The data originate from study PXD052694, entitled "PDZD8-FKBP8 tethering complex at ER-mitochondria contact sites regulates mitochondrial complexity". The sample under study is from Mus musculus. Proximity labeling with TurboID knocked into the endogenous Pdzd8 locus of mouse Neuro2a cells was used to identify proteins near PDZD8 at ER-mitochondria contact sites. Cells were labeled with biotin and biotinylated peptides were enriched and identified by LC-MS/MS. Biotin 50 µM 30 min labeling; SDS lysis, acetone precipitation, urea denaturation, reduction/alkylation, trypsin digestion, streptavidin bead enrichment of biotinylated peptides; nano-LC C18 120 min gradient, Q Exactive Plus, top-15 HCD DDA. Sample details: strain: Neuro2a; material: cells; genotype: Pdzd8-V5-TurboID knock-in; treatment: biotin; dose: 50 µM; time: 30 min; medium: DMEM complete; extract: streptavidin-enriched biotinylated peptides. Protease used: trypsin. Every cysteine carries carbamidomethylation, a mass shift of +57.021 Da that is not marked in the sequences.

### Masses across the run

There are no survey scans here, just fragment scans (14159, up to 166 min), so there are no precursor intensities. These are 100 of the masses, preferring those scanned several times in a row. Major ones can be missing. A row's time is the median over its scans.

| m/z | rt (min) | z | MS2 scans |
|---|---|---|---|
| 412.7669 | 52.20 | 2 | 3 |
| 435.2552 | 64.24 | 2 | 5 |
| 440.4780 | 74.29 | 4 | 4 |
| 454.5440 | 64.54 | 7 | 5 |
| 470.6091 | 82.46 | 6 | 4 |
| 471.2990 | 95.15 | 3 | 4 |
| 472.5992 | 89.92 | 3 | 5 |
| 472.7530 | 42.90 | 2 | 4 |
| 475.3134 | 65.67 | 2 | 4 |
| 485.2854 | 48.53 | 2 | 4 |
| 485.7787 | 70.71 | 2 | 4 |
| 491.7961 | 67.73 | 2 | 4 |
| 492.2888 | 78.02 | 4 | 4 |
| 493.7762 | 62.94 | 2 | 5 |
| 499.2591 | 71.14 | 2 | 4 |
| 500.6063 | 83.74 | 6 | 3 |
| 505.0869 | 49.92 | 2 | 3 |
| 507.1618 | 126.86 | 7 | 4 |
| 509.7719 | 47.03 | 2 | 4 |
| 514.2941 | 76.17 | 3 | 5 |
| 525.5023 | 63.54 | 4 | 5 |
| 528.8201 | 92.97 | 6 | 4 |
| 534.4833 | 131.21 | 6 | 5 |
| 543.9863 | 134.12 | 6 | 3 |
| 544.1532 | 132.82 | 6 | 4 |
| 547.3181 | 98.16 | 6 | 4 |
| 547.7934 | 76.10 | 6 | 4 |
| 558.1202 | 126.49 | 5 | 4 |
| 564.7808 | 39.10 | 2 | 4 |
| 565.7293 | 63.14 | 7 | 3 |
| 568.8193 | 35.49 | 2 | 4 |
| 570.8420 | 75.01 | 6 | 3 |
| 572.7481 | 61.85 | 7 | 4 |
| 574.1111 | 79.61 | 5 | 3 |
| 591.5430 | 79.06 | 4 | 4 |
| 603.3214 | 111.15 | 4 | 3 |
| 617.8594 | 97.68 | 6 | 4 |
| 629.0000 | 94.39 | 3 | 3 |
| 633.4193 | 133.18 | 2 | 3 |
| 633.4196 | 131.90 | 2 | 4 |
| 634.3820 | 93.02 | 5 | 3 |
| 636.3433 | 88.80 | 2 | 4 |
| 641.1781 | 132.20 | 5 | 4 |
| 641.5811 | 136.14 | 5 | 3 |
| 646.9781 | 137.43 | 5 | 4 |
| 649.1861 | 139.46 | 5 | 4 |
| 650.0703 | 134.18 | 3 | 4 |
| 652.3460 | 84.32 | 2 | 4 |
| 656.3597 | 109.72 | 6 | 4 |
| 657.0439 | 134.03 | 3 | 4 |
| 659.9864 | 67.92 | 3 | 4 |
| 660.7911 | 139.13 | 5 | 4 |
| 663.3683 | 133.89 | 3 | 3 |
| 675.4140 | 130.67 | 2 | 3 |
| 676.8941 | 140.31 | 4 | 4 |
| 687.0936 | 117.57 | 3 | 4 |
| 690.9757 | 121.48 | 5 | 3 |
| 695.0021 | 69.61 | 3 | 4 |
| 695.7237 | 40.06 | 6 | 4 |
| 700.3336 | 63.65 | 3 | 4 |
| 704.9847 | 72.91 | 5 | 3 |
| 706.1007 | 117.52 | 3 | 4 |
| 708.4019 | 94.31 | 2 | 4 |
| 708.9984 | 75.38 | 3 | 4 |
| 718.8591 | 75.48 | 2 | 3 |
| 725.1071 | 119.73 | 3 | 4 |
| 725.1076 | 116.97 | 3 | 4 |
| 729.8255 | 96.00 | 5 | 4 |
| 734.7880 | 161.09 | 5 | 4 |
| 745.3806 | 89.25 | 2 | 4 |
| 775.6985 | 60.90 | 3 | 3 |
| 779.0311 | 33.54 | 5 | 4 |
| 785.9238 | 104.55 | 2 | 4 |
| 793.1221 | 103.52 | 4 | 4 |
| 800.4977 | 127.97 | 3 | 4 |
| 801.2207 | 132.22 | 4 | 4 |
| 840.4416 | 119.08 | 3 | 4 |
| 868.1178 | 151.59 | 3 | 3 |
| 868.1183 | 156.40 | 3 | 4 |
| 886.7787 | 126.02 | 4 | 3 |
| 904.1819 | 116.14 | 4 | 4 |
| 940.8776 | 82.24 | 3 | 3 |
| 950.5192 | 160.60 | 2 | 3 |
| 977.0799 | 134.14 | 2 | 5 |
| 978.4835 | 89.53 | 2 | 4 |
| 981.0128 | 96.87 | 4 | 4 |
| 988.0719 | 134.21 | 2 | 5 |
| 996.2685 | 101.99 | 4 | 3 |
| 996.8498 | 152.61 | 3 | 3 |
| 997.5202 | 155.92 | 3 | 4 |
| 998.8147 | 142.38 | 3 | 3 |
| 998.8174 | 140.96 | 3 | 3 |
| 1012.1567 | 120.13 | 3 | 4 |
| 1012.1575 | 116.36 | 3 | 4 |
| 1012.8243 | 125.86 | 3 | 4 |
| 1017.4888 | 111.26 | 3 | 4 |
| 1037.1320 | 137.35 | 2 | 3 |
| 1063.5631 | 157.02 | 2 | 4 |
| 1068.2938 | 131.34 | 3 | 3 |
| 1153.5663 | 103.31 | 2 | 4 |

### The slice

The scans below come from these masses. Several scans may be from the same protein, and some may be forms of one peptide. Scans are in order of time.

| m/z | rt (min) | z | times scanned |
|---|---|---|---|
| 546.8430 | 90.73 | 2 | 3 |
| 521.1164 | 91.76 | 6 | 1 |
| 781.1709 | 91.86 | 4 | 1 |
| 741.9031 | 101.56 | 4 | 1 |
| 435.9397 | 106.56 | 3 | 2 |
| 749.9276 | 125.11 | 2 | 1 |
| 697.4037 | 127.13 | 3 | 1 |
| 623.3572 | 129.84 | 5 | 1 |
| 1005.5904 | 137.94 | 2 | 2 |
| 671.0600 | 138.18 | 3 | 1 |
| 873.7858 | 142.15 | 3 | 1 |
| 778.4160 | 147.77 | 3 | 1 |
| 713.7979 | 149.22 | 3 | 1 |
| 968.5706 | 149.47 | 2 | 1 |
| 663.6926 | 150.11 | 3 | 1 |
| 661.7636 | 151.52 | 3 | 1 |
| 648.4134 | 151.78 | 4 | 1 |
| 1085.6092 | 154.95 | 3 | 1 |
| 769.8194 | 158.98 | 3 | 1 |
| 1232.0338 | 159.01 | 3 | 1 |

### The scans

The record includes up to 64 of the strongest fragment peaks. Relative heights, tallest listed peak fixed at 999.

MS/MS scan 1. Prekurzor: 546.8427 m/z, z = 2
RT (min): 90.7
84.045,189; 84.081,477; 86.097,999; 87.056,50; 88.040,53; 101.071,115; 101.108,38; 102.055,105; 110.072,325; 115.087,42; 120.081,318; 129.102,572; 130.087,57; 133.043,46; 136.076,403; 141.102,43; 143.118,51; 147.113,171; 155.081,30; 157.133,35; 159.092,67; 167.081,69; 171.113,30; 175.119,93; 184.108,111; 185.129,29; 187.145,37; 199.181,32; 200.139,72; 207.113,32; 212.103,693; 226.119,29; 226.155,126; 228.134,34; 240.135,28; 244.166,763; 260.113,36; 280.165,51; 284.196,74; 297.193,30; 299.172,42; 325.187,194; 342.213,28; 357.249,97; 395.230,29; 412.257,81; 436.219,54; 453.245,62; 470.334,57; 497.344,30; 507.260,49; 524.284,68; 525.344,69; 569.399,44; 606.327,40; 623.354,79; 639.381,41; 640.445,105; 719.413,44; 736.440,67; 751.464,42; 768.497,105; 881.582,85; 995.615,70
Interpreted peaks: 86.097 is Imm-L/I | 244.166 is y2+ | 129.102 is y1-H2O+ | 84.081 is Imm-K-NH3 | 325.187 is int(PNL) | 84.045 is Imm-Q-NH3 | 147.113 is y1+ | 226.155 is y2-H2O+ | 101.071 is Imm-Q | 357.249 is y3+ | 412.257 is b3+ | 623.354 is b5+ | 736.440 is b6+ | 130.087 is y1-NH3+ | 470.334 is y4+ | 87.056 is Imm-N | 719.413 is b6-NH3+ | 606.327 is b5-NH3+ | 101.108 is Imm-K | 395.230 is b3-NH3+
Likeliest peptide: (+42.01)-LQKPNLLPK 60%; alternatively LQK(+42.01)PNLLPK 10%
The peaks do not settle the modification site.
From: Serine/threonine-protein kinase SIK2 (Sik2, Q8CFH6), if the peptide is right

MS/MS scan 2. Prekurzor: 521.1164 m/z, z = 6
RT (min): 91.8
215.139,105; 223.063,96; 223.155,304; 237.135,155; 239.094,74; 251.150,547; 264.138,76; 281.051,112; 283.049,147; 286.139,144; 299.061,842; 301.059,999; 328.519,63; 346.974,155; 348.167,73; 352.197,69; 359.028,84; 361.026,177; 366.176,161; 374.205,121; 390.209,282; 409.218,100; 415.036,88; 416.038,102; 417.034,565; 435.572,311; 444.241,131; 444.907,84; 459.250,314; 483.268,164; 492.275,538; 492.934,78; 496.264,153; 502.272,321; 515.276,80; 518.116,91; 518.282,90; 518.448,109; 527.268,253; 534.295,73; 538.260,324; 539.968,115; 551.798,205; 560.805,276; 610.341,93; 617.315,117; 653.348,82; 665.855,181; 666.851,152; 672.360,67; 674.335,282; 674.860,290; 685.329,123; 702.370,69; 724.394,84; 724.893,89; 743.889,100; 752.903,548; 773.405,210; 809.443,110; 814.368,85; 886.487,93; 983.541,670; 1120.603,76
Interpreted peaks: 983.541 is y8+ | 752.903 is b13++ | 251.150 is b2+ | 492.275 is y8++ | 538.260 is b5+ | 502.272 is b13+++ | 223.155 is a2+ | 674.860 is y11++ | 674.335 is y5+ | 390.209 is y3+ | 560.805 is y9++ | 527.268 is y4+ | 773.405 is y6+ | 551.798 is y9-H2O++ | 665.855 is y11-H2O++ | 483.268 is y12+++ | 366.176 is int(EVH) | 237.135 is int(VH) | 666.851 is b11++ | 286.139 is int(GVE) | 685.329 is b6+ | 374.205 is y9+++ | 617.315 is b10++ | 809.443 is b14++ | 518.448 is prec-NH3^6 isotope | 215.139 is int(LT) | 409.218 is b4+ | 743.889 is b13-H2O++ | 610.341 is y10++ | 886.487 is y7+ | 518.116 is prec-H2O^6 | 518.282 is prec-NH3^6 | 724.893 is y12++ isotope | 814.368 is b7+ | 444.907 is b11+++ | 724.394 is y12++ | 264.138 is y4++ | 1120.603 is y9+ | 348.167 is int(EVH-H2O) | 352.197 is b3+ | 702.370 is b12++ | 328.519 is y8+++
Likeliest peptide: HLTGEFEKKYVATLGVEVHPLVFHTNR 99%
From: GTP-binding nuclear protein Ran (Ran, P62827)

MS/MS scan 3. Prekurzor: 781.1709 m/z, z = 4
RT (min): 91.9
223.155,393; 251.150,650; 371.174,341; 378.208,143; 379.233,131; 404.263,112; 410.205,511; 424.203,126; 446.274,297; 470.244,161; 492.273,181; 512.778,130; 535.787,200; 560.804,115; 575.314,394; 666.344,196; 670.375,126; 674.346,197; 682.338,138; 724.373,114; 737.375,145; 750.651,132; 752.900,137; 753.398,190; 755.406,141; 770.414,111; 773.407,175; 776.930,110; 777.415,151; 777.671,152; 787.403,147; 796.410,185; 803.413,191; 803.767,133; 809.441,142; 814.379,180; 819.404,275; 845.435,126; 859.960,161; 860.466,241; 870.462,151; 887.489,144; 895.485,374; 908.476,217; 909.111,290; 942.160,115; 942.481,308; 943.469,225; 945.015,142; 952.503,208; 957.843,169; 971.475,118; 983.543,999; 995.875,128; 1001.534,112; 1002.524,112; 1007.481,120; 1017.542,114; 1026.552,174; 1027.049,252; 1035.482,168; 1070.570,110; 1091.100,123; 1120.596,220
Same neutral mass as scan 2, at another charge and at about the same time. The peaks in common include that scan's b13++, b14++, y5+, y6+, y8+, y8++, y9+ and y9++.
Interpreted peaks: 983.543 is y8+ | 251.150 is b2+ | 223.155 is a2+ | 895.485 is y16++ | 942.481 is b8+ | 1027.049 is y18++ isotope | 860.466 is y15++ isotope | 1120.596 is y9+ | 535.787 is b9++ | 674.346 is y5+ | 666.344 is y11-NH3++ | 753.398 is b13++ isotope | 492.273 is y8++ | 814.379 is b7+ | 773.407 is y6+ | 1026.552 is y18++ | 957.843 is y25+++ | 859.960 is y15++ | 887.489 is b16++ | 378.208 is y6-H2O++ | 809.441 is b14++ | 945.015 is y17++ | 755.406 is y6-H2O+ | 752.900 is b13++ | 560.804 is y9++ | 1017.542 is y18-H2O++ | 1001.534 is b18++ | 1070.570 is b9+
Likeliest peptide: HLTGEFEKKYVATLGVEVHPLVFHTNR 99%
From: GTP-binding nuclear protein Ran (Ran, P62827)

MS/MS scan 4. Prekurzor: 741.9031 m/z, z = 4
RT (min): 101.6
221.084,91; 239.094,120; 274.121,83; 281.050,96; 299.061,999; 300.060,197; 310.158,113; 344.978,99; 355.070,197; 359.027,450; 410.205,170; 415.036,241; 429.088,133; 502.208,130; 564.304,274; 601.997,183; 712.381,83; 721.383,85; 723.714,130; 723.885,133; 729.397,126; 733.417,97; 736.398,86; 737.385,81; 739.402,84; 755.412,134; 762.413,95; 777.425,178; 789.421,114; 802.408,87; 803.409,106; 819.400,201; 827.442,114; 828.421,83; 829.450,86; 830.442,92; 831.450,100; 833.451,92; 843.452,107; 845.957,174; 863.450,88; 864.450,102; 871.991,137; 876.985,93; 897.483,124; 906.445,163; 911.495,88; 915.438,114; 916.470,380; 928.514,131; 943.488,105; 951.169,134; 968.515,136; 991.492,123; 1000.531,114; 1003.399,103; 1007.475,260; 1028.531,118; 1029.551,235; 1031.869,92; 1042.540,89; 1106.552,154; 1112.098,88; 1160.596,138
Interpreted peaks: 916.470 is y8+ | 564.304 is b15+++ | 1029.551 is y9+ | 601.997 is b16+++ | 777.425 is b14++ | 845.957 is b15++ | 1160.596 is y10+ | 755.412 is y13++ | 897.483 is y24+++ | 1028.531 is b9+ | 915.438 is b8+ | 829.450 is y7+ | 712.381 is b19+++ | 274.121 is b2+ | 737.385 is prec-NH3++++
Likeliest peptide: ICEADRVAIKANIVHLMLSSPEQIQK at M+1 90%
From: Exportin-2 (Cse1l, Q9ERK4)

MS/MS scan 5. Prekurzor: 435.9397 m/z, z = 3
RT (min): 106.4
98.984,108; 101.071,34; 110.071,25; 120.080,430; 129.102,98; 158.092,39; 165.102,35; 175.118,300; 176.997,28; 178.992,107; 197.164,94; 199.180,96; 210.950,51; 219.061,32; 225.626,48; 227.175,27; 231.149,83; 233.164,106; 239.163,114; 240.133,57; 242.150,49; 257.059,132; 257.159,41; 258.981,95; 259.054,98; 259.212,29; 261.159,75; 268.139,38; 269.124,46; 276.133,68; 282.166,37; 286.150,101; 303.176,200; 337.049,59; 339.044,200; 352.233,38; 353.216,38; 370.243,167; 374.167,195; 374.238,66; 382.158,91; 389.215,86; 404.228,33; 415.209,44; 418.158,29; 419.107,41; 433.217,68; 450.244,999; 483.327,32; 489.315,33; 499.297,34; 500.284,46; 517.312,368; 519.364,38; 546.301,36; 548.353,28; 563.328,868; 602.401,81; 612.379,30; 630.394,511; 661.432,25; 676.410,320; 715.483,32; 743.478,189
Interpreted peaks: 450.244 is y3+ | 563.328 is y4+ | 630.394 is b5+ | 120.080 is b2-H2O++ | 517.312 is b4+ | 676.410 is y5+ | 175.118 is y1+ | 303.176 is y2+ | 743.478 is b6+ | 370.243 is b3+ | 233.164 is int(IF-CO) | 286.150 is y2-NH3+ | 199.180 is int(IL-CO) | 389.215 is int(QIF) | 602.401 is a5+ | 261.159 is int(IF) | 276.133 is int(FQ) | 433.217 is y3-NH3+ | 240.133 is b2-NH3+ | 242.150 is int(QI) | 225.626 is y3++ | 500.284 is b4-NH3+ | 257.159 is b2+ | 158.092 is y1-NH3+ | 353.216 is b3-NH3+ | 352.233 is b3-H2O+ | 282.166 is y4++ | 546.301 is y4-NH3+ | 101.071 is Imm-Q | 499.297 is b4-H2O+ | 489.315 is a4+ | 715.483 is a6+ | 612.379 is b5-H2O+ | 227.175 is int(IL)
Likeliest peptide: KQIFILLFQR 99%
From: Exportin-2 (Cse1l, Q9ERK4)

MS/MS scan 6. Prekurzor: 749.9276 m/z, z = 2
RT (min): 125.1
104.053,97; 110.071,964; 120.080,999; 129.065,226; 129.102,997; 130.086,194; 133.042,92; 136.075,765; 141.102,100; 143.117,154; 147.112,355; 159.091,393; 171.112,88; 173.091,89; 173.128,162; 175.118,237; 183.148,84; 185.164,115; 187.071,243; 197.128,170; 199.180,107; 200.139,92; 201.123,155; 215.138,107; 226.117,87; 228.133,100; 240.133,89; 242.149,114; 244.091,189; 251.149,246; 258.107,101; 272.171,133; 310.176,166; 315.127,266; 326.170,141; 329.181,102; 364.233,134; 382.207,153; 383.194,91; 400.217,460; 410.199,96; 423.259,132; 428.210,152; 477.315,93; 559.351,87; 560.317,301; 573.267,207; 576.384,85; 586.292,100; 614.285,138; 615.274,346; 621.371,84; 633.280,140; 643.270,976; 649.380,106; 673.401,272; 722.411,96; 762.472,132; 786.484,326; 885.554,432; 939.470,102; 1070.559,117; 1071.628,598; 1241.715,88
Interpreted peaks: 129.102 is y1-H2O+ | 110.071 is Imm-H | 136.075 is Imm-Y | 1071.628 is y8+ | 400.217 is a5+ | 885.554 is y7+ | 159.091 is Imm-W | 147.112 is y1+ | 786.484 is y6+ | 560.317 is y4+ | 673.401 is y5+ | 315.127 is b4+ | 251.149 is int(LH) | 187.071 is int(GE) | 129.065 is b2+ | 130.086 is y1-NH3+ | 244.091 is int(GEG) | 310.176 is y2+ | 143.117 is int(GL-CO) | 428.210 is b5+ | 614.285 is b6+ | 364.233 is int(ILH) | 423.259 is y3+ | 258.107 is b3+ | 586.292 is a6+ | 410.199 is b5-H2O+ | 477.315 is int(ILHL) | 171.112 is int(GL) | 621.371 is y10++
Likeliest peptide: AGEGLWVILHLYK 99%
From: Phosducin-like protein 3 (Pdcl3, Q8BVF2)

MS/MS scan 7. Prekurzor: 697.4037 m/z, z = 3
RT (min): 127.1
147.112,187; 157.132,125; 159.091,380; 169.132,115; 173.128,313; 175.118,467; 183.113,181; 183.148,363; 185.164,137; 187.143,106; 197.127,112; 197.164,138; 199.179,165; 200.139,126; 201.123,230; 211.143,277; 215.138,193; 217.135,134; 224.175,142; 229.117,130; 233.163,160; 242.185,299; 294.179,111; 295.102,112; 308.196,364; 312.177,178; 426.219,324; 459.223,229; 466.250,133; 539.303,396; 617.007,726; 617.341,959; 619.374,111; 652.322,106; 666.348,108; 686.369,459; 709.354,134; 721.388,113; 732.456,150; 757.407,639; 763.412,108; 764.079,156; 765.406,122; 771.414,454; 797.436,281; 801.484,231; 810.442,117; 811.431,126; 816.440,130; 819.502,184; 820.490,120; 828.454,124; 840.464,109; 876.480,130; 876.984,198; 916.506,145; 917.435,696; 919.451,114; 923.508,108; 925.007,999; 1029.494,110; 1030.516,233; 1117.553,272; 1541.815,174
Interpreted peaks: 925.007 is y16++ | 617.341 is y16+++ isotope | 617.007 is y16+++ | 917.435 is y7+ | 757.407 is y6+ | 175.118 is y1+ | 686.369 is y5+ | 771.414 is y13++ | 539.303 is y4+ | 308.196 is int(LPP) | 183.148 is int(LP-CO) | 426.219 is y3+ | 173.128 is int(LS-CO) | 242.185 is b2+ | 211.143 is int(LP) | 1117.553 is y9+ | 1030.516 is y8+ | 201.123 is int(LS) | 459.223 is y7++ | 876.984 is y15++ isotope | 215.138 is int(LT) | 183.113 is int(LS-H2O) | 312.177 is y2+ | 1541.815 is y13+ | 224.175 is b2-H2O+ | 876.480 is y15++ | 197.127 is int(LT-H2O) | 666.348 is y11++ | 187.143 is int(LT-CO)
Likeliest peptide: KLPPLPLTLSLCAFLNHR 99%
From: Mitochondrial import receptor subunit TOM40 homolog (Tomm40, Q9QYA2)

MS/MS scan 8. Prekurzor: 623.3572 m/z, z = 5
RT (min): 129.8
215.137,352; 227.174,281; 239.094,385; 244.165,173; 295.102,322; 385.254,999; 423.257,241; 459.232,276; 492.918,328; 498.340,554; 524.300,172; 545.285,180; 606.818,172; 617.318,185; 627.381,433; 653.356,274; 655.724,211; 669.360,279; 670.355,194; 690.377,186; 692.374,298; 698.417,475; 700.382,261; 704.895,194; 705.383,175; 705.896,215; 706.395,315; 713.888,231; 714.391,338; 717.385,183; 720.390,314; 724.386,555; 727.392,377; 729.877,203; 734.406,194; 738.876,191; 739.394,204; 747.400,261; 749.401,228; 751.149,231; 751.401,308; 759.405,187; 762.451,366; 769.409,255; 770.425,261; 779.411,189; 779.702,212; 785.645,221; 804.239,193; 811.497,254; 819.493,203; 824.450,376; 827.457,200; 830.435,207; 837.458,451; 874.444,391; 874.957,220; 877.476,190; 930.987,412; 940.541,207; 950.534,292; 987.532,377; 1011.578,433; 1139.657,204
Interpreted peaks: 385.254 is y3+ | 498.340 is y4+ | 698.417 is y6+ | 627.381 is y5+ | 1011.578 is y9+ | 930.987 is b16++ | 874.444 is b15++ | 987.532 is b17++ | 762.451 is y14++ | 492.918 is b12+++ | 459.232 is b11+++ | 811.497 is y7+ | 940.541 is y8+ | 1139.657 is y10+ | 738.876 is b12++ | 545.285 is b4+
Likeliest peptide: KCQKIFSFAHQTISALIKAELAELPLR 90%
From: Vacuolar protein sorting-associated protein 35 (Vps35, Q9EQH3)

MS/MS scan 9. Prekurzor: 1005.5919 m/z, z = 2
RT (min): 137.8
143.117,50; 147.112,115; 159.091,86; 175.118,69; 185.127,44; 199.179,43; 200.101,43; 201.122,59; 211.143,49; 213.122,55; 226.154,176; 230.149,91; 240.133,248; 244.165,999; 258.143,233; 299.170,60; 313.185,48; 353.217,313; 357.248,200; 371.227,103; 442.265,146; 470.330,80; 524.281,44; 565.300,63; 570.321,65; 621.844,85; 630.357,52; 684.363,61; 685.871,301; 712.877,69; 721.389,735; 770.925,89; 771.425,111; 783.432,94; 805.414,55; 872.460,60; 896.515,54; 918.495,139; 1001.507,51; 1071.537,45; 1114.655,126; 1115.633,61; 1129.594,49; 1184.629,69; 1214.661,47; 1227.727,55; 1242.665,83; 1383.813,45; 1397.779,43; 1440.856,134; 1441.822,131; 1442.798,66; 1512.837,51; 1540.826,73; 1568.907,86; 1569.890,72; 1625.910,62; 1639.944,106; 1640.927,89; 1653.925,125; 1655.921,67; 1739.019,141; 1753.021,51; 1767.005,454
Interpreted peaks: 244.165 is y2+ | 1767.005 is b15+ | 357.248 is y3+ | 226.154 is y2-H2O+ | 1739.019 is a15+ | 1653.925 is b14+ | 147.112 is y1+ | 771.425 is b13++ isotope | 770.925 is b13++ | 470.330 is y4+
Likeliest peptide: FQEEVKIPRVNISLLPK 90%
From: N-acetylglucosamine-1-phosphotransferase subunits alpha/beta (Gnptab, Q69ZN6)

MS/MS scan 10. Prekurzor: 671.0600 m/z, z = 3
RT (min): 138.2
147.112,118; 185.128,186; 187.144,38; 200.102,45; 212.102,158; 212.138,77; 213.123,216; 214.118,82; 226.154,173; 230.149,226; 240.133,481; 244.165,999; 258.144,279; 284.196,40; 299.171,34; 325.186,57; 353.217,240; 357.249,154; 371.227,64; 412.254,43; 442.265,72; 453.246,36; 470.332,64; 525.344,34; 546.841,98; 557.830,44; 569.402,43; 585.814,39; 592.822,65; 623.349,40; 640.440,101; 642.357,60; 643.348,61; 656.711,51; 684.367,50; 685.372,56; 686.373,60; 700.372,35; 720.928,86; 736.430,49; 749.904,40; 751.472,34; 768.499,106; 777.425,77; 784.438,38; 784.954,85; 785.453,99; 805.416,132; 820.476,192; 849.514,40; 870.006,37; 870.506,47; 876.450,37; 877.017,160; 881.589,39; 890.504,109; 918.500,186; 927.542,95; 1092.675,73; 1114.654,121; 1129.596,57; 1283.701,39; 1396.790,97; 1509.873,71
Interpreted peaks: 244.165 is y2+ | 226.154 is y2-H2O+ | 357.249 is y3+ | 147.112 is y1+ | 470.332 is y4+
Likeliest peptide: FQEEVKIPRVN(+0.98)ISLLPK 20%; alternatively FQ(+0.98)EEVKIPRVNISLLPK 15%; alternatively FQEEVKIPRVNISLLPK at M+1 10%; alternatively RTSLSWRLSQRPVVTPK 10%
From: N-acetylglucosamine-1-phosphotransferase subunits alpha/beta (Gnptab, Q69ZN6), if the peptide is right

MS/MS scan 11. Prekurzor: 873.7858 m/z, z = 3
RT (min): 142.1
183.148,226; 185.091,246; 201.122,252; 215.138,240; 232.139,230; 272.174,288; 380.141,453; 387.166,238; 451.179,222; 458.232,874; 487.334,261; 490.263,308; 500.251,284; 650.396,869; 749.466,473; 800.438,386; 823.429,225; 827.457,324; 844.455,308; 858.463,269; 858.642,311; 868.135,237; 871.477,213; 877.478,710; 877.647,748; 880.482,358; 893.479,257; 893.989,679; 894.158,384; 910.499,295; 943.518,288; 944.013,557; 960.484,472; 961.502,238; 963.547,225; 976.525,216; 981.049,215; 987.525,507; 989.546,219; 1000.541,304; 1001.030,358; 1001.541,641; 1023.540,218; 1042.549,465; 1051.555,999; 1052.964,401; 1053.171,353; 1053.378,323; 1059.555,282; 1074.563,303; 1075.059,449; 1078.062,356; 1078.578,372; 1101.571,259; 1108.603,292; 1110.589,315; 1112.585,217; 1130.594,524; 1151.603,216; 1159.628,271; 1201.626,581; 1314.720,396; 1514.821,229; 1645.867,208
Interpreted peaks: 1051.555 is y21++ | 458.232 is y4+ | 1201.626 is y11+ | 944.013 is y18++ | 1130.594 is y10+ | 987.525 is y19++ | 960.484 is y8+ | 1042.549 is y21-H2O++ | 1314.720 is y12+ | 500.251 is b5-H2O+ | 1059.555 is y9+ | 387.166 is b4-H2O+ | 232.139 is y2+ | 1514.821 is y14+ | 823.429 is y15++ | 1112.585 is y10-H2O+ | 1151.603 is y23++ | 871.477 is y16-NH3++ | 1645.867 is y15+
Likeliest peptide: YGPSLGASGAIMTVLAAVCTKIPEGR 90%
From: Presenilin-associated rhomboid-like protein, mitochondrial (Parl, Q5XJY4)

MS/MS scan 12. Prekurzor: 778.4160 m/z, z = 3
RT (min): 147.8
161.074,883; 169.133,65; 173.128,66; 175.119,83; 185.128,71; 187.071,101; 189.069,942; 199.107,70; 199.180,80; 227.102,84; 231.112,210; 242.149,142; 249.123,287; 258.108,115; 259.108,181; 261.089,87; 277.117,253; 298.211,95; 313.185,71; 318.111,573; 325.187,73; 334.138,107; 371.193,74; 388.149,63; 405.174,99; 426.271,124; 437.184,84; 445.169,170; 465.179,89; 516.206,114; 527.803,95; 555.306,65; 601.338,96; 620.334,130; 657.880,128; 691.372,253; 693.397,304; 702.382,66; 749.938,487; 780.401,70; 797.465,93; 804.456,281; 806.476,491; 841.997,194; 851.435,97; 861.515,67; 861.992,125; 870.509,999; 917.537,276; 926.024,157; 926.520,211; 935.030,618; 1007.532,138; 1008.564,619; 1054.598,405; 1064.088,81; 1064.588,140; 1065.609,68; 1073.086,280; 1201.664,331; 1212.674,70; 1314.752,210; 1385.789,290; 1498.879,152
Interpreted peaks: 870.509 is y16++ | 189.069 is b2+ | 161.074 is a2+ | 1008.564 is y18++ | 935.030 is y17++ | 318.111 is b3+ | 806.476 is y14++ | 749.938 is y13++ | 1054.598 is y9+ | 1201.664 is y10+ | 693.397 is y12++ | 1385.789 is y12+ | 249.123 is int(EF-CO) | 804.456 is y7+ | 1073.086 is y19++ | 917.537 is y8+ | 691.372 is y6+ | 277.117 is int(EF) | 926.520 is y17-NH3++ | 1314.752 is y11+ | 841.997 is y15++ | 259.108 is int(EF-H2O) | 926.024 is y17-H2O++ | 1498.879 is y13+ | 242.149 is int(GAI) | 1064.588 is y19-H2O++ isotope | 620.334 is y5+ | 657.880 is y11++ | 861.992 is y16-NH3++ | 258.108 is int(EGA) | 334.138 is int(FEG) | 187.071 is int(EG) | 405.174 is int(FEGA) | 601.338 is y10++ | 298.211 is int(AII) | 527.803 is y9++ | 465.179 is b4+ | 261.089 is int(ME) | 437.184 is a4+ | 1064.088 is y19-H2O++ | 371.193 is int(EGAI) | 185.128 is int(AI)
Likeliest peptide: GMEFEGAIIALFHLLATRTDK 99%
From: Protein transport protein Sec61 subunit alpha isoform 1 (Sec61a1, P61620)

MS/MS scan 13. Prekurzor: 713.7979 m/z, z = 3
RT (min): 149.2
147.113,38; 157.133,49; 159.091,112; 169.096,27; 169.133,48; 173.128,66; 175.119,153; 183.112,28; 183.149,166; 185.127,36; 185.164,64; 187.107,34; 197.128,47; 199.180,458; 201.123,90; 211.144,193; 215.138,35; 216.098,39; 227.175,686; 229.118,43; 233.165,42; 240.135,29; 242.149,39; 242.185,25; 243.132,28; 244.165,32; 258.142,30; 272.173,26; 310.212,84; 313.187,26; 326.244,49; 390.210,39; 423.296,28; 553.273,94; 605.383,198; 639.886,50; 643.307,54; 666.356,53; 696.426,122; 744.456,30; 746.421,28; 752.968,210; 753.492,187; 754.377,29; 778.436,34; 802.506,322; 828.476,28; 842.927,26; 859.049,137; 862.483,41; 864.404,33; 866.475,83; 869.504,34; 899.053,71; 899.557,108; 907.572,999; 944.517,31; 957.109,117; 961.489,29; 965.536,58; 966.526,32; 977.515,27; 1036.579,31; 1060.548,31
Interpreted peaks: 907.572 is y15++ | 227.175 is b2+ | 199.180 is a2+ | 802.506 is y13++ | 752.968 is y12++ | 605.383 is y15+++ | 211.144 is int(PL) | 183.149 is int(PL-CO) | 175.119 is y1+ | 859.049 is y14++ | 696.426 is y11++ | 957.109 is y16++ | 899.557 is y15-NH3++ isotope | 310.212 is int(LVP) | 899.053 is y15-NH3++ | 639.886 is y10++ | 326.244 is b3+ | 169.133 is int(VP-CO) | 197.128 is int(VP) | 242.149 is int(LQ) | 215.138 is int(LT) | 744.456 is y12-NH3++ | 423.296 is b4+ | 243.132 is int(LE)
Likeliest peptide: LLVPLVLLQHLLLELTRR 90%
From: Bcl-2-like protein 13 (Bcl2l13, P59017)

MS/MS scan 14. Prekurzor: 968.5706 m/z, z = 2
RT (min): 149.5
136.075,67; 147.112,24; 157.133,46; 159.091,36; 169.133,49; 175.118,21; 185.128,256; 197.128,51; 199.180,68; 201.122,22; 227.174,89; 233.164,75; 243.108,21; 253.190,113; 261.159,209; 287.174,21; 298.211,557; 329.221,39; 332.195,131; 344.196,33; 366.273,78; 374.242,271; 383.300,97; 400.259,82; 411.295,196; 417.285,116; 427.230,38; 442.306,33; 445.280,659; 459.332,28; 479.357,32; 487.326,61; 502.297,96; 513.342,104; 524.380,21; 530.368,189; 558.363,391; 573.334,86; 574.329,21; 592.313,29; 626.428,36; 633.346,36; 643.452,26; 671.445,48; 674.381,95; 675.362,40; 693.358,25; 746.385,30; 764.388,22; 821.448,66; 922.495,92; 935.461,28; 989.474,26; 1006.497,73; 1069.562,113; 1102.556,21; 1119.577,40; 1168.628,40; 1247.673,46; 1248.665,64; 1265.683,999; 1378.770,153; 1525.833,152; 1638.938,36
Interpreted peaks: 1265.683 is y12+ | 445.280 is y4+ | 298.211 is b3+ | 558.363 is b5+ | 374.242 is int(IIF) | 185.128 is b2+ | 261.159 is int(IF) | 411.295 is b4+ | 530.368 is a5+ | 1378.770 is y13+ | 1525.833 is y14+ | 1069.562 is y10+ | 383.300 is a4+ | 502.297 is y5+ | 674.381 is y7+ | 922.495 is y9+ | 227.174 is int(II) | 573.334 is y6+ | 233.164 is int(IF-CO) | 199.180 is int(II-CO) | 821.448 is y8+ | 1248.665 is y12-NH3+ | 487.326 is int(IIFL) | 197.128 is int(PV) | 169.133 is int(PV-CO) | 671.445 is b6+ | 157.133 is a2+ | 1247.673 is y12-H2O+ | 1168.628 is y11+ | 633.346 is y12++ | 344.196 is int(PVF) | 592.313 is int(PVFTF) | 643.452 is a6+ | 693.358 is int(PVFTFT) | 147.112 is y1+ | 243.108 is int(AGN)
Likeliest peptide: LAIIFLPVFTFTAGNALK 99%
From: Presenilin-associated rhomboid-like protein, mitochondrial (Parl, Q5XJY4)

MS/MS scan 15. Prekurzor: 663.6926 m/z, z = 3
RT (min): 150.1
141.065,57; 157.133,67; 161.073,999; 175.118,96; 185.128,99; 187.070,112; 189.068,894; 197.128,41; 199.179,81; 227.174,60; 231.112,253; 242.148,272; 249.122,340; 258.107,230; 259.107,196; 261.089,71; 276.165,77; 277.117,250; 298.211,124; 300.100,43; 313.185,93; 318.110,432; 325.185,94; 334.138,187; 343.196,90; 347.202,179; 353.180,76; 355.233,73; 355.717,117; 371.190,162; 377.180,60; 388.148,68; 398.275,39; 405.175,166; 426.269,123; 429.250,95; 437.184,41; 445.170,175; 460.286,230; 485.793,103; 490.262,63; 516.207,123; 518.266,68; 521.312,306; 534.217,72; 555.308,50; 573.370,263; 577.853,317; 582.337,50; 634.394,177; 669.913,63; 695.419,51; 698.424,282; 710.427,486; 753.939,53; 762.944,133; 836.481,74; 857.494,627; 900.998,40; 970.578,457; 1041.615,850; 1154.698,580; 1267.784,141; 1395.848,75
Relative to scan 12, this peptide measures about 344.17 Da lighter. The peaks in common include that scan's b2+ and b3+. Moved by the same mass: that scan's y5+ to 276.165 (y2+ here), y6+ to 347.202 (y3+ here), y7+ to 460.286 (y4+ here), y8+ to 573.370 (y5+ here), y9+ to 710.427 (y6+ here).
Interpreted peaks: 161.073 is a2+ | 189.068 is b2+ | 1041.615 is y9+ | 857.494 is y7+ | 1154.698 is y10+ | 710.427 is y6+ | 970.578 is y8+ | 318.110 is b3+ | 249.122 is int(EF-CO) | 577.853 is y10++ | 521.312 is y9++ | 698.424 is y13++ | 242.148 is int(GAI) | 573.370 is y5+ | 277.117 is int(EF) | 258.107 is int(EGA) | 460.286 is y4+ | 259.107 is int(EF-H2O) | 334.138 is int(FEG) | 347.202 is y3+ | 634.394 is y11++ | 405.175 is int(FEGA) | 371.190 is int(EGAI) | 1267.784 is y11+ | 762.944 is y14++ | 298.211 is int(AII) | 355.717 is y6++ | 187.070 is int(EG) | 485.793 is y8++ | 185.128 is int(AI) | 175.118 is y1+ | 429.250 is y7++ | 199.179 is int(II-CO) | 276.165 is y2+ | 1395.848 is y13+ | 836.481 is y15++ | 355.233 is int(GAII) | 261.089 is int(ME) | 157.133 is int(AI-CO) | 669.913 is y12++ | 227.174 is int(II) | 753.939 is y14-H2O++ | 300.100 is b3-H2O+ | 900.998 is y16++
Likeliest peptide: GMEFEGAIIALFHLLATR 99%
From: Protein transport protein Sec61 subunit alpha isoform 1 (Sec61a1, P61620)

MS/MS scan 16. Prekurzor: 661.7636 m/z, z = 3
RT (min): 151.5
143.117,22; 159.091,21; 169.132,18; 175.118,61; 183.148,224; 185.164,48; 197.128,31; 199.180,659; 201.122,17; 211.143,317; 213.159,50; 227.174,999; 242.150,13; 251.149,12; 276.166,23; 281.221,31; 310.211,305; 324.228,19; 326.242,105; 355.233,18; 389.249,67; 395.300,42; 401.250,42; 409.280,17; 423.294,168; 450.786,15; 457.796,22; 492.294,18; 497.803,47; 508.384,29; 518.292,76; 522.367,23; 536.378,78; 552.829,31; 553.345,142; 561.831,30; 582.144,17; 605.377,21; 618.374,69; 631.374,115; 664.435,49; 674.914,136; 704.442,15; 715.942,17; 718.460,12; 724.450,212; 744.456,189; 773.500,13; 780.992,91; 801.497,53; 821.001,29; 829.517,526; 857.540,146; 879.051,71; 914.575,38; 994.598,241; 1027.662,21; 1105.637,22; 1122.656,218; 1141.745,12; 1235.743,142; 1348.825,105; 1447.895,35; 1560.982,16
Against scan 13, this peptide measures about 156.10 Da lighter. The peaks in common include that scan's b2+, b3+, b4+ and y1+. Shifted by that mass, divided by the ion's charge: scan 13's y10++ to 561.831 (y9++ here), y11++ to 618.374 (y10++ here), y12++ to 674.914 (y11++ here), y13++ to 724.450 (y12++ here), y14++ to 780.992 (y13++ here).
Interpreted peaks: 227.174 is b2+ | 199.180 is a2+ | 829.517 is y14++ | 211.143 is int(PL) | 310.211 is int(LVP) | 994.598 is y8+ | 183.148 is int(PL-CO) | 1122.656 is y9+ | 724.450 is y12++ | 744.456 is y6+ | 423.294 is b4+ | 857.540 is y7+ | 1235.743 is y10+ | 553.345 is y14+++ | 674.914 is y11++ | 631.374 is y5+ | 1348.825 is y11+ | 326.242 is b3+ | 780.992 is y13++ | 536.378 is b5+ | 518.292 is y4+ | 879.051 is y15++ | 618.374 is y10++ | 389.249 is y3+ | 175.118 is y1+ | 213.159 is int(LV) | 664.435 is int(PLVLLQ) | 185.164 is int(LV-CO) | 497.803 is y8++ | 395.300 is a4+ | 1447.895 is y12+ | 552.829 is y9-H2O++ | 197.128 is int(VP) | 561.831 is y9++ | 821.001 is y14-NH3++ | 508.384 is a5+ | 276.166 is y2+ | 1105.637 is y9-NH3+ | 492.294 is int(LLQH) | 169.132 is int(VP-CO) | 355.233 is int(LLQ) | 409.280 is int(VPLV) | 715.942 is y12-NH3++ | 1560.982 is y13+ | 242.150 is int(LQ) | 251.149 is int(HL)
Likeliest peptide: LLVPLVLLQHLLLELTR 99%
From: Bcl-2-like protein 13 (Bcl2l13, P59017)

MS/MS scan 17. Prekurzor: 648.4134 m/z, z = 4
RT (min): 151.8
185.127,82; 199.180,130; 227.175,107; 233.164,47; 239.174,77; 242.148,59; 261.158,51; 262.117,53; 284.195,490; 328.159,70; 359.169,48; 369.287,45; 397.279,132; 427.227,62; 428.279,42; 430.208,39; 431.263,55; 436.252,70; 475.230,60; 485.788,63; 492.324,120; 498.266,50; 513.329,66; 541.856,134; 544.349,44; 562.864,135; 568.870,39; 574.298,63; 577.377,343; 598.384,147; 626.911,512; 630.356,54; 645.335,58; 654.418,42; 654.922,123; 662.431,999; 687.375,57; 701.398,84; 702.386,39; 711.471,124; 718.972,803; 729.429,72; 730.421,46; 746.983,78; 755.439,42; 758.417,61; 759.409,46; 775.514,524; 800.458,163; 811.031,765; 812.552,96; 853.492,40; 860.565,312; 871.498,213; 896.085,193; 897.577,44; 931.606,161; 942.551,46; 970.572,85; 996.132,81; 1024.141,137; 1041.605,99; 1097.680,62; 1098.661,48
Interpreted peaks: 662.431 is y13++ | 718.972 is y14++ | 811.031 is y16++ | 775.514 is y15++ | 626.911 is y12++ | 284.195 is b3+ | 577.377 is y11++ | 860.565 is y17++ | 871.498 is b10+ | 896.085 is y18++ | 800.458 is b9+ | 931.606 is y19++ | 1024.141 is y22++ | 541.856 is y10++ | 397.279 is b4+ | 199.180 is int(LL-CO) | 492.324 is y9++ | 227.175 is int(LL) | 1041.605 is b12+ | 970.572 is b11+ | 185.127 is int(AI) | 729.429 is b8+ | 1097.680 is y23++ | 242.148 is int(AAV) | 431.263 is int(LLFG) | 262.117 is int(FGG) | 261.158 is int(LF) | 233.164 is int(LF-CO) | 369.287 is a4+ | 544.349 is b5+ | 853.492 is b10-H2O+ | 568.870 is y11-NH3++
Likeliest peptide: AVLLFGGAAAVAILAVAVGVALALRRK 99%
From: Bcl-2-like protein 13 (Bcl2l13, P59017)

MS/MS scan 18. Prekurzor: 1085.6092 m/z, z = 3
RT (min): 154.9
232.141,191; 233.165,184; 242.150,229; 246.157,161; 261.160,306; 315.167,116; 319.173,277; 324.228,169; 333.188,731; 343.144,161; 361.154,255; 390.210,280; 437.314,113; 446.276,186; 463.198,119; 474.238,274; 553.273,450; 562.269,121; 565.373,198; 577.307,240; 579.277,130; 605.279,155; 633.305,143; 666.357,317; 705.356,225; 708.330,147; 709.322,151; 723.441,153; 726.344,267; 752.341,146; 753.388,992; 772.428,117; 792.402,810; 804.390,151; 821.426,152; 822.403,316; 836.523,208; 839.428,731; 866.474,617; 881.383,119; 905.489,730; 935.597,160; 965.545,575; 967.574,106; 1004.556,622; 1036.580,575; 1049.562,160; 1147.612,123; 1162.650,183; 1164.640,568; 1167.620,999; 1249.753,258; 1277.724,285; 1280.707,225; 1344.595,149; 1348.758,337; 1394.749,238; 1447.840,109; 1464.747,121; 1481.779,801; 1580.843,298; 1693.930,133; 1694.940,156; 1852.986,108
Interpreted peaks: 1167.620 is y10+ | 792.402 is y7+ | 1481.779 is y13+ | 839.428 is b7+ | 333.188 is y3+ | 905.489 is y8+ | 1004.556 is y9+ | 822.403 is b7-NH3+ | 261.160 is b2+ | 1580.843 is y14+ | 726.344 is b6+ | 577.307 is y5+ | 1394.749 is y12+ | 242.150 is int(LQ) | 1280.707 is y11+ | 565.373 is int(PIILQ) | 446.276 is y4+ | 233.165 is a2+ | 1162.650 is b10+ | 324.228 is int(IPI) | 246.157 is y2+ | 1049.562 is b9+ | 1694.940 is y15+ isotope | 821.426 is b7-H2O+ | 709.322 is b6-NH3+ | 708.330 is b6-H2O+ | 1693.930 is y15+ | 1464.747 is y13-NH3+ | 315.167 is int(SNI) | 437.314 is int(IPII)
Likeliest peptide: LFYTSNIPIILQSALVSNLYVISQMLSAR 90%
From: Protein transport protein Sec61 subunit alpha isoform 1 (Sec61a1, P61620)

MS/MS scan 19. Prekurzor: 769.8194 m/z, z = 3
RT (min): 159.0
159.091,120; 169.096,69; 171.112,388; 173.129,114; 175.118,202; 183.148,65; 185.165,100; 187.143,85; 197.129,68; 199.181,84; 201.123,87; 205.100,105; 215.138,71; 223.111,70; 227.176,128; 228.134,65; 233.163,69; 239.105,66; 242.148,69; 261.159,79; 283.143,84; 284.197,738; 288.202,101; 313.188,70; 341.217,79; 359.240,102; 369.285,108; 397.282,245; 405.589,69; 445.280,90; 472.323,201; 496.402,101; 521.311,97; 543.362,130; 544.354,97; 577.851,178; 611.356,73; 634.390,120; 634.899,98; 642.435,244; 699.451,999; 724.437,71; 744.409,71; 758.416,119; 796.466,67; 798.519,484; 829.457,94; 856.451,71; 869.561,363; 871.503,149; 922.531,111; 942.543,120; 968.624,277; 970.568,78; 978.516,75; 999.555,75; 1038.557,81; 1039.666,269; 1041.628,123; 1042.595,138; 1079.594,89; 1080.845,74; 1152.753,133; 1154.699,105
Interpreted peaks: 699.451 is y7+ | 284.197 is b3+ | 798.519 is y8+ | 171.112 is b2+ | 869.561 is y9+ | 968.624 is y10+ | 1039.666 is y11+ | 397.282 is b4+ | 642.435 is y6+ | 175.118 is y1+ | 472.323 is y4+ | 871.503 is b10+ | 1152.753 is y12+ | 543.362 is y5+ | 227.176 is int(LL) | 1041.628 is b12+ | 369.285 is a4+ | 1154.699 is b13+ | 359.240 is y3+ | 288.202 is y2+ | 544.354 is b5+ | 199.181 is int(LL-CO) | 261.159 is int(LF) | 341.217 is int(AVAV) | 970.568 is b11+ | 313.188 is int(AAAV) | 233.163 is int(LF-CO) | 242.148 is int(AAV) | 228.134 is int(AVG)
Likeliest peptide: AVLLFGGAAAVAILAVAVGVALALR at M+1 99%
From: Bcl-2-like protein 13 (Bcl2l13, P59017)

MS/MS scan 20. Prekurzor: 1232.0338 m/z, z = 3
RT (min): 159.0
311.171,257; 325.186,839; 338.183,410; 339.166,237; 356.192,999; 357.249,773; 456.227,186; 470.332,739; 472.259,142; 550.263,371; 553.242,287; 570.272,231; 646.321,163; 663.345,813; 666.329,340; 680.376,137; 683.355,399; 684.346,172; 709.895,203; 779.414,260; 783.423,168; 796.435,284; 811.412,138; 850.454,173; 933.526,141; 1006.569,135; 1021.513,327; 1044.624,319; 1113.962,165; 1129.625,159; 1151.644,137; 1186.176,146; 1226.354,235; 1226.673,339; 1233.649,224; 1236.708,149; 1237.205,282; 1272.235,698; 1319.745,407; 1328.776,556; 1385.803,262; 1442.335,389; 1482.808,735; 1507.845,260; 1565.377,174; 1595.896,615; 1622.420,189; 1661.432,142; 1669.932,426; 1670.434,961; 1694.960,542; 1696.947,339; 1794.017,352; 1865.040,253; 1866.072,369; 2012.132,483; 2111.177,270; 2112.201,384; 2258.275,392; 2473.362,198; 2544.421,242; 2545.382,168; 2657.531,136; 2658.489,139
Interpreted peaks: 356.192 is b3+ | 1670.434 is y29++ isotope | 325.186 is int(NLP) | 663.345 is b6-NH3+ | 357.249 is y3+ | 470.332 is y4+ | 1482.808 is y12+ | 1272.235 is y22++ | 1595.896 is y13+ | 1328.776 is y23++ | 1694.960 is y14+ | 2012.132 is y17+ | 1669.932 is y29++ | 338.183 is b3-H2O+ | 1319.745 is y11+ | 683.355 is int(PNLMNL) | 2258.275 is y19+ | 1442.335 is y25++ | 550.263 is b5-NH3+ | 1794.017 is y15+ | 1021.513 is b9-NH3+ | 1044.624 is y9+ | 1237.205 is y21++ isotope | 2111.177 is y18+ | 1507.845 is y26++ | 1865.040 is y16+ | 339.166 is b3-NH3+ | 1226.354 is prec-NH3+++ | 570.272 is int(PNLMN) | 456.227 is int(PNLM) | 1129.625 is y19++ | 1236.708 is y21++ | 1186.176 is y20++ | 472.259 is int(LMNL) | 1661.432 is y29-NH3++ | 811.412 is b7+ | 680.376 is b6+ | 1151.644 is b10+ | 1006.569 is y17++
Likeliest peptide: QNLPNLMNLIATIFVFAVVIYFQGFRVDLPIK 90%
From: Protein transport protein Sec61 subunit alpha isoform 1 (Sec61a1, P61620)

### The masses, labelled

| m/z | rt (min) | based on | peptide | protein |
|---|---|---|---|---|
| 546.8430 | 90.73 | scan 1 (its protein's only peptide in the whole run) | (+42.01)-LQKPNLLPK (uncertain) | Sik2, if the peptide is right (rests on one peptide) |
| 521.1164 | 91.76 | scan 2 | HLTGEFEKKYVATLGVEVHPLVFHTNR | Ran |
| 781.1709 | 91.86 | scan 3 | HLTGEFEKKYVATLGVEVHPLVFHTNR | Ran |
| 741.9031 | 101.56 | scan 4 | ICEADRVAIKANIVHLMLSSPEQIQK at M+1 | Cse1l |
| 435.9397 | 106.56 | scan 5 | KQIFILLFQR | Cse1l |
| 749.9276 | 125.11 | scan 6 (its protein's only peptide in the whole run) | AGEGLWVILHLYK | Pdcl3 (rests on one peptide) |
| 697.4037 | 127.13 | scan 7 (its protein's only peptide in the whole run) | KLPPLPLTLSLCAFLNHR | Tomm40 (rests on one peptide) |
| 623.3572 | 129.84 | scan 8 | KCQKIFSFAHQTISALIKAELAELPLR | Vps35 |
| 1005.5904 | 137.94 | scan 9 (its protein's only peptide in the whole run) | FQEEVKIPRVNISLLPK | Gnptab (rests on one peptide) |
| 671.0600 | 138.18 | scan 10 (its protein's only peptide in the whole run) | FQEEVKIPRVN(+0.98)ISLLPK (only a guess) | Gnptab, if the peptide is right (rests on one peptide) |
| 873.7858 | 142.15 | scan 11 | YGPSLGASGAIMTVLAAVCTKIPEGR | Parl |
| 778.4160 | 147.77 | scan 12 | GMEFEGAIIALFHLLATRTDK | Sec61a1 |
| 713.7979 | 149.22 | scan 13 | LLVPLVLLQHLLLELTRR | Bcl2l13 |
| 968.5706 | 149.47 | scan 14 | LAIIFLPVFTFTAGNALK | Parl |
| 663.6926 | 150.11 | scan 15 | GMEFEGAIIALFHLLATR | Sec61a1 |
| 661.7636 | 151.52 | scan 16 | LLVPLVLLQHLLLELTR | Bcl2l13 |
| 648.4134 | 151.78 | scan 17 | AVLLFGGAAAVAILAVAVGVALALRRK | Bcl2l13 |
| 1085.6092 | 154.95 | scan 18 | LFYTSNIPIILQSALVSNLYVISQMLSAR | Sec61a1 |
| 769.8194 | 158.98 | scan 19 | AVLLFGGAAAVAILAVAVGVALALR at M+1 | Bcl2l13 |
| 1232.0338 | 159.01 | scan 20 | QNLPNLMNLIATIFVFAVVIYFQGFRVDLPIK | Sec61a1 |

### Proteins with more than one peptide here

- Scans 4 and 5: 2 peptides of Exportin-2 (Cse1l, Q9ERK4). These scans cover residues 84-109 and 768-777 of its 971 residues.
- Scans 11 and 14: 2 peptides of Presenilin-associated rhomboid-like protein, mitochondrial (Parl, Q5XJY4). These scans cover residues 268-311 of its 377 residues.
- Scans 12, 15, 18 and 20: 4 peptides of Protein transport protein Sec61 subunit alpha isoform 1 (Sec61a1, P61620). These scans cover residues 206-226, 237-268 and 283-311 of its 476 residues.
- Scans 13, 16, 17 and 19: 4 peptides of Bcl-2-like protein 13 (Bcl2l13, P59017). These scans cover residues 150-167 and 408-434 of its 434 residues.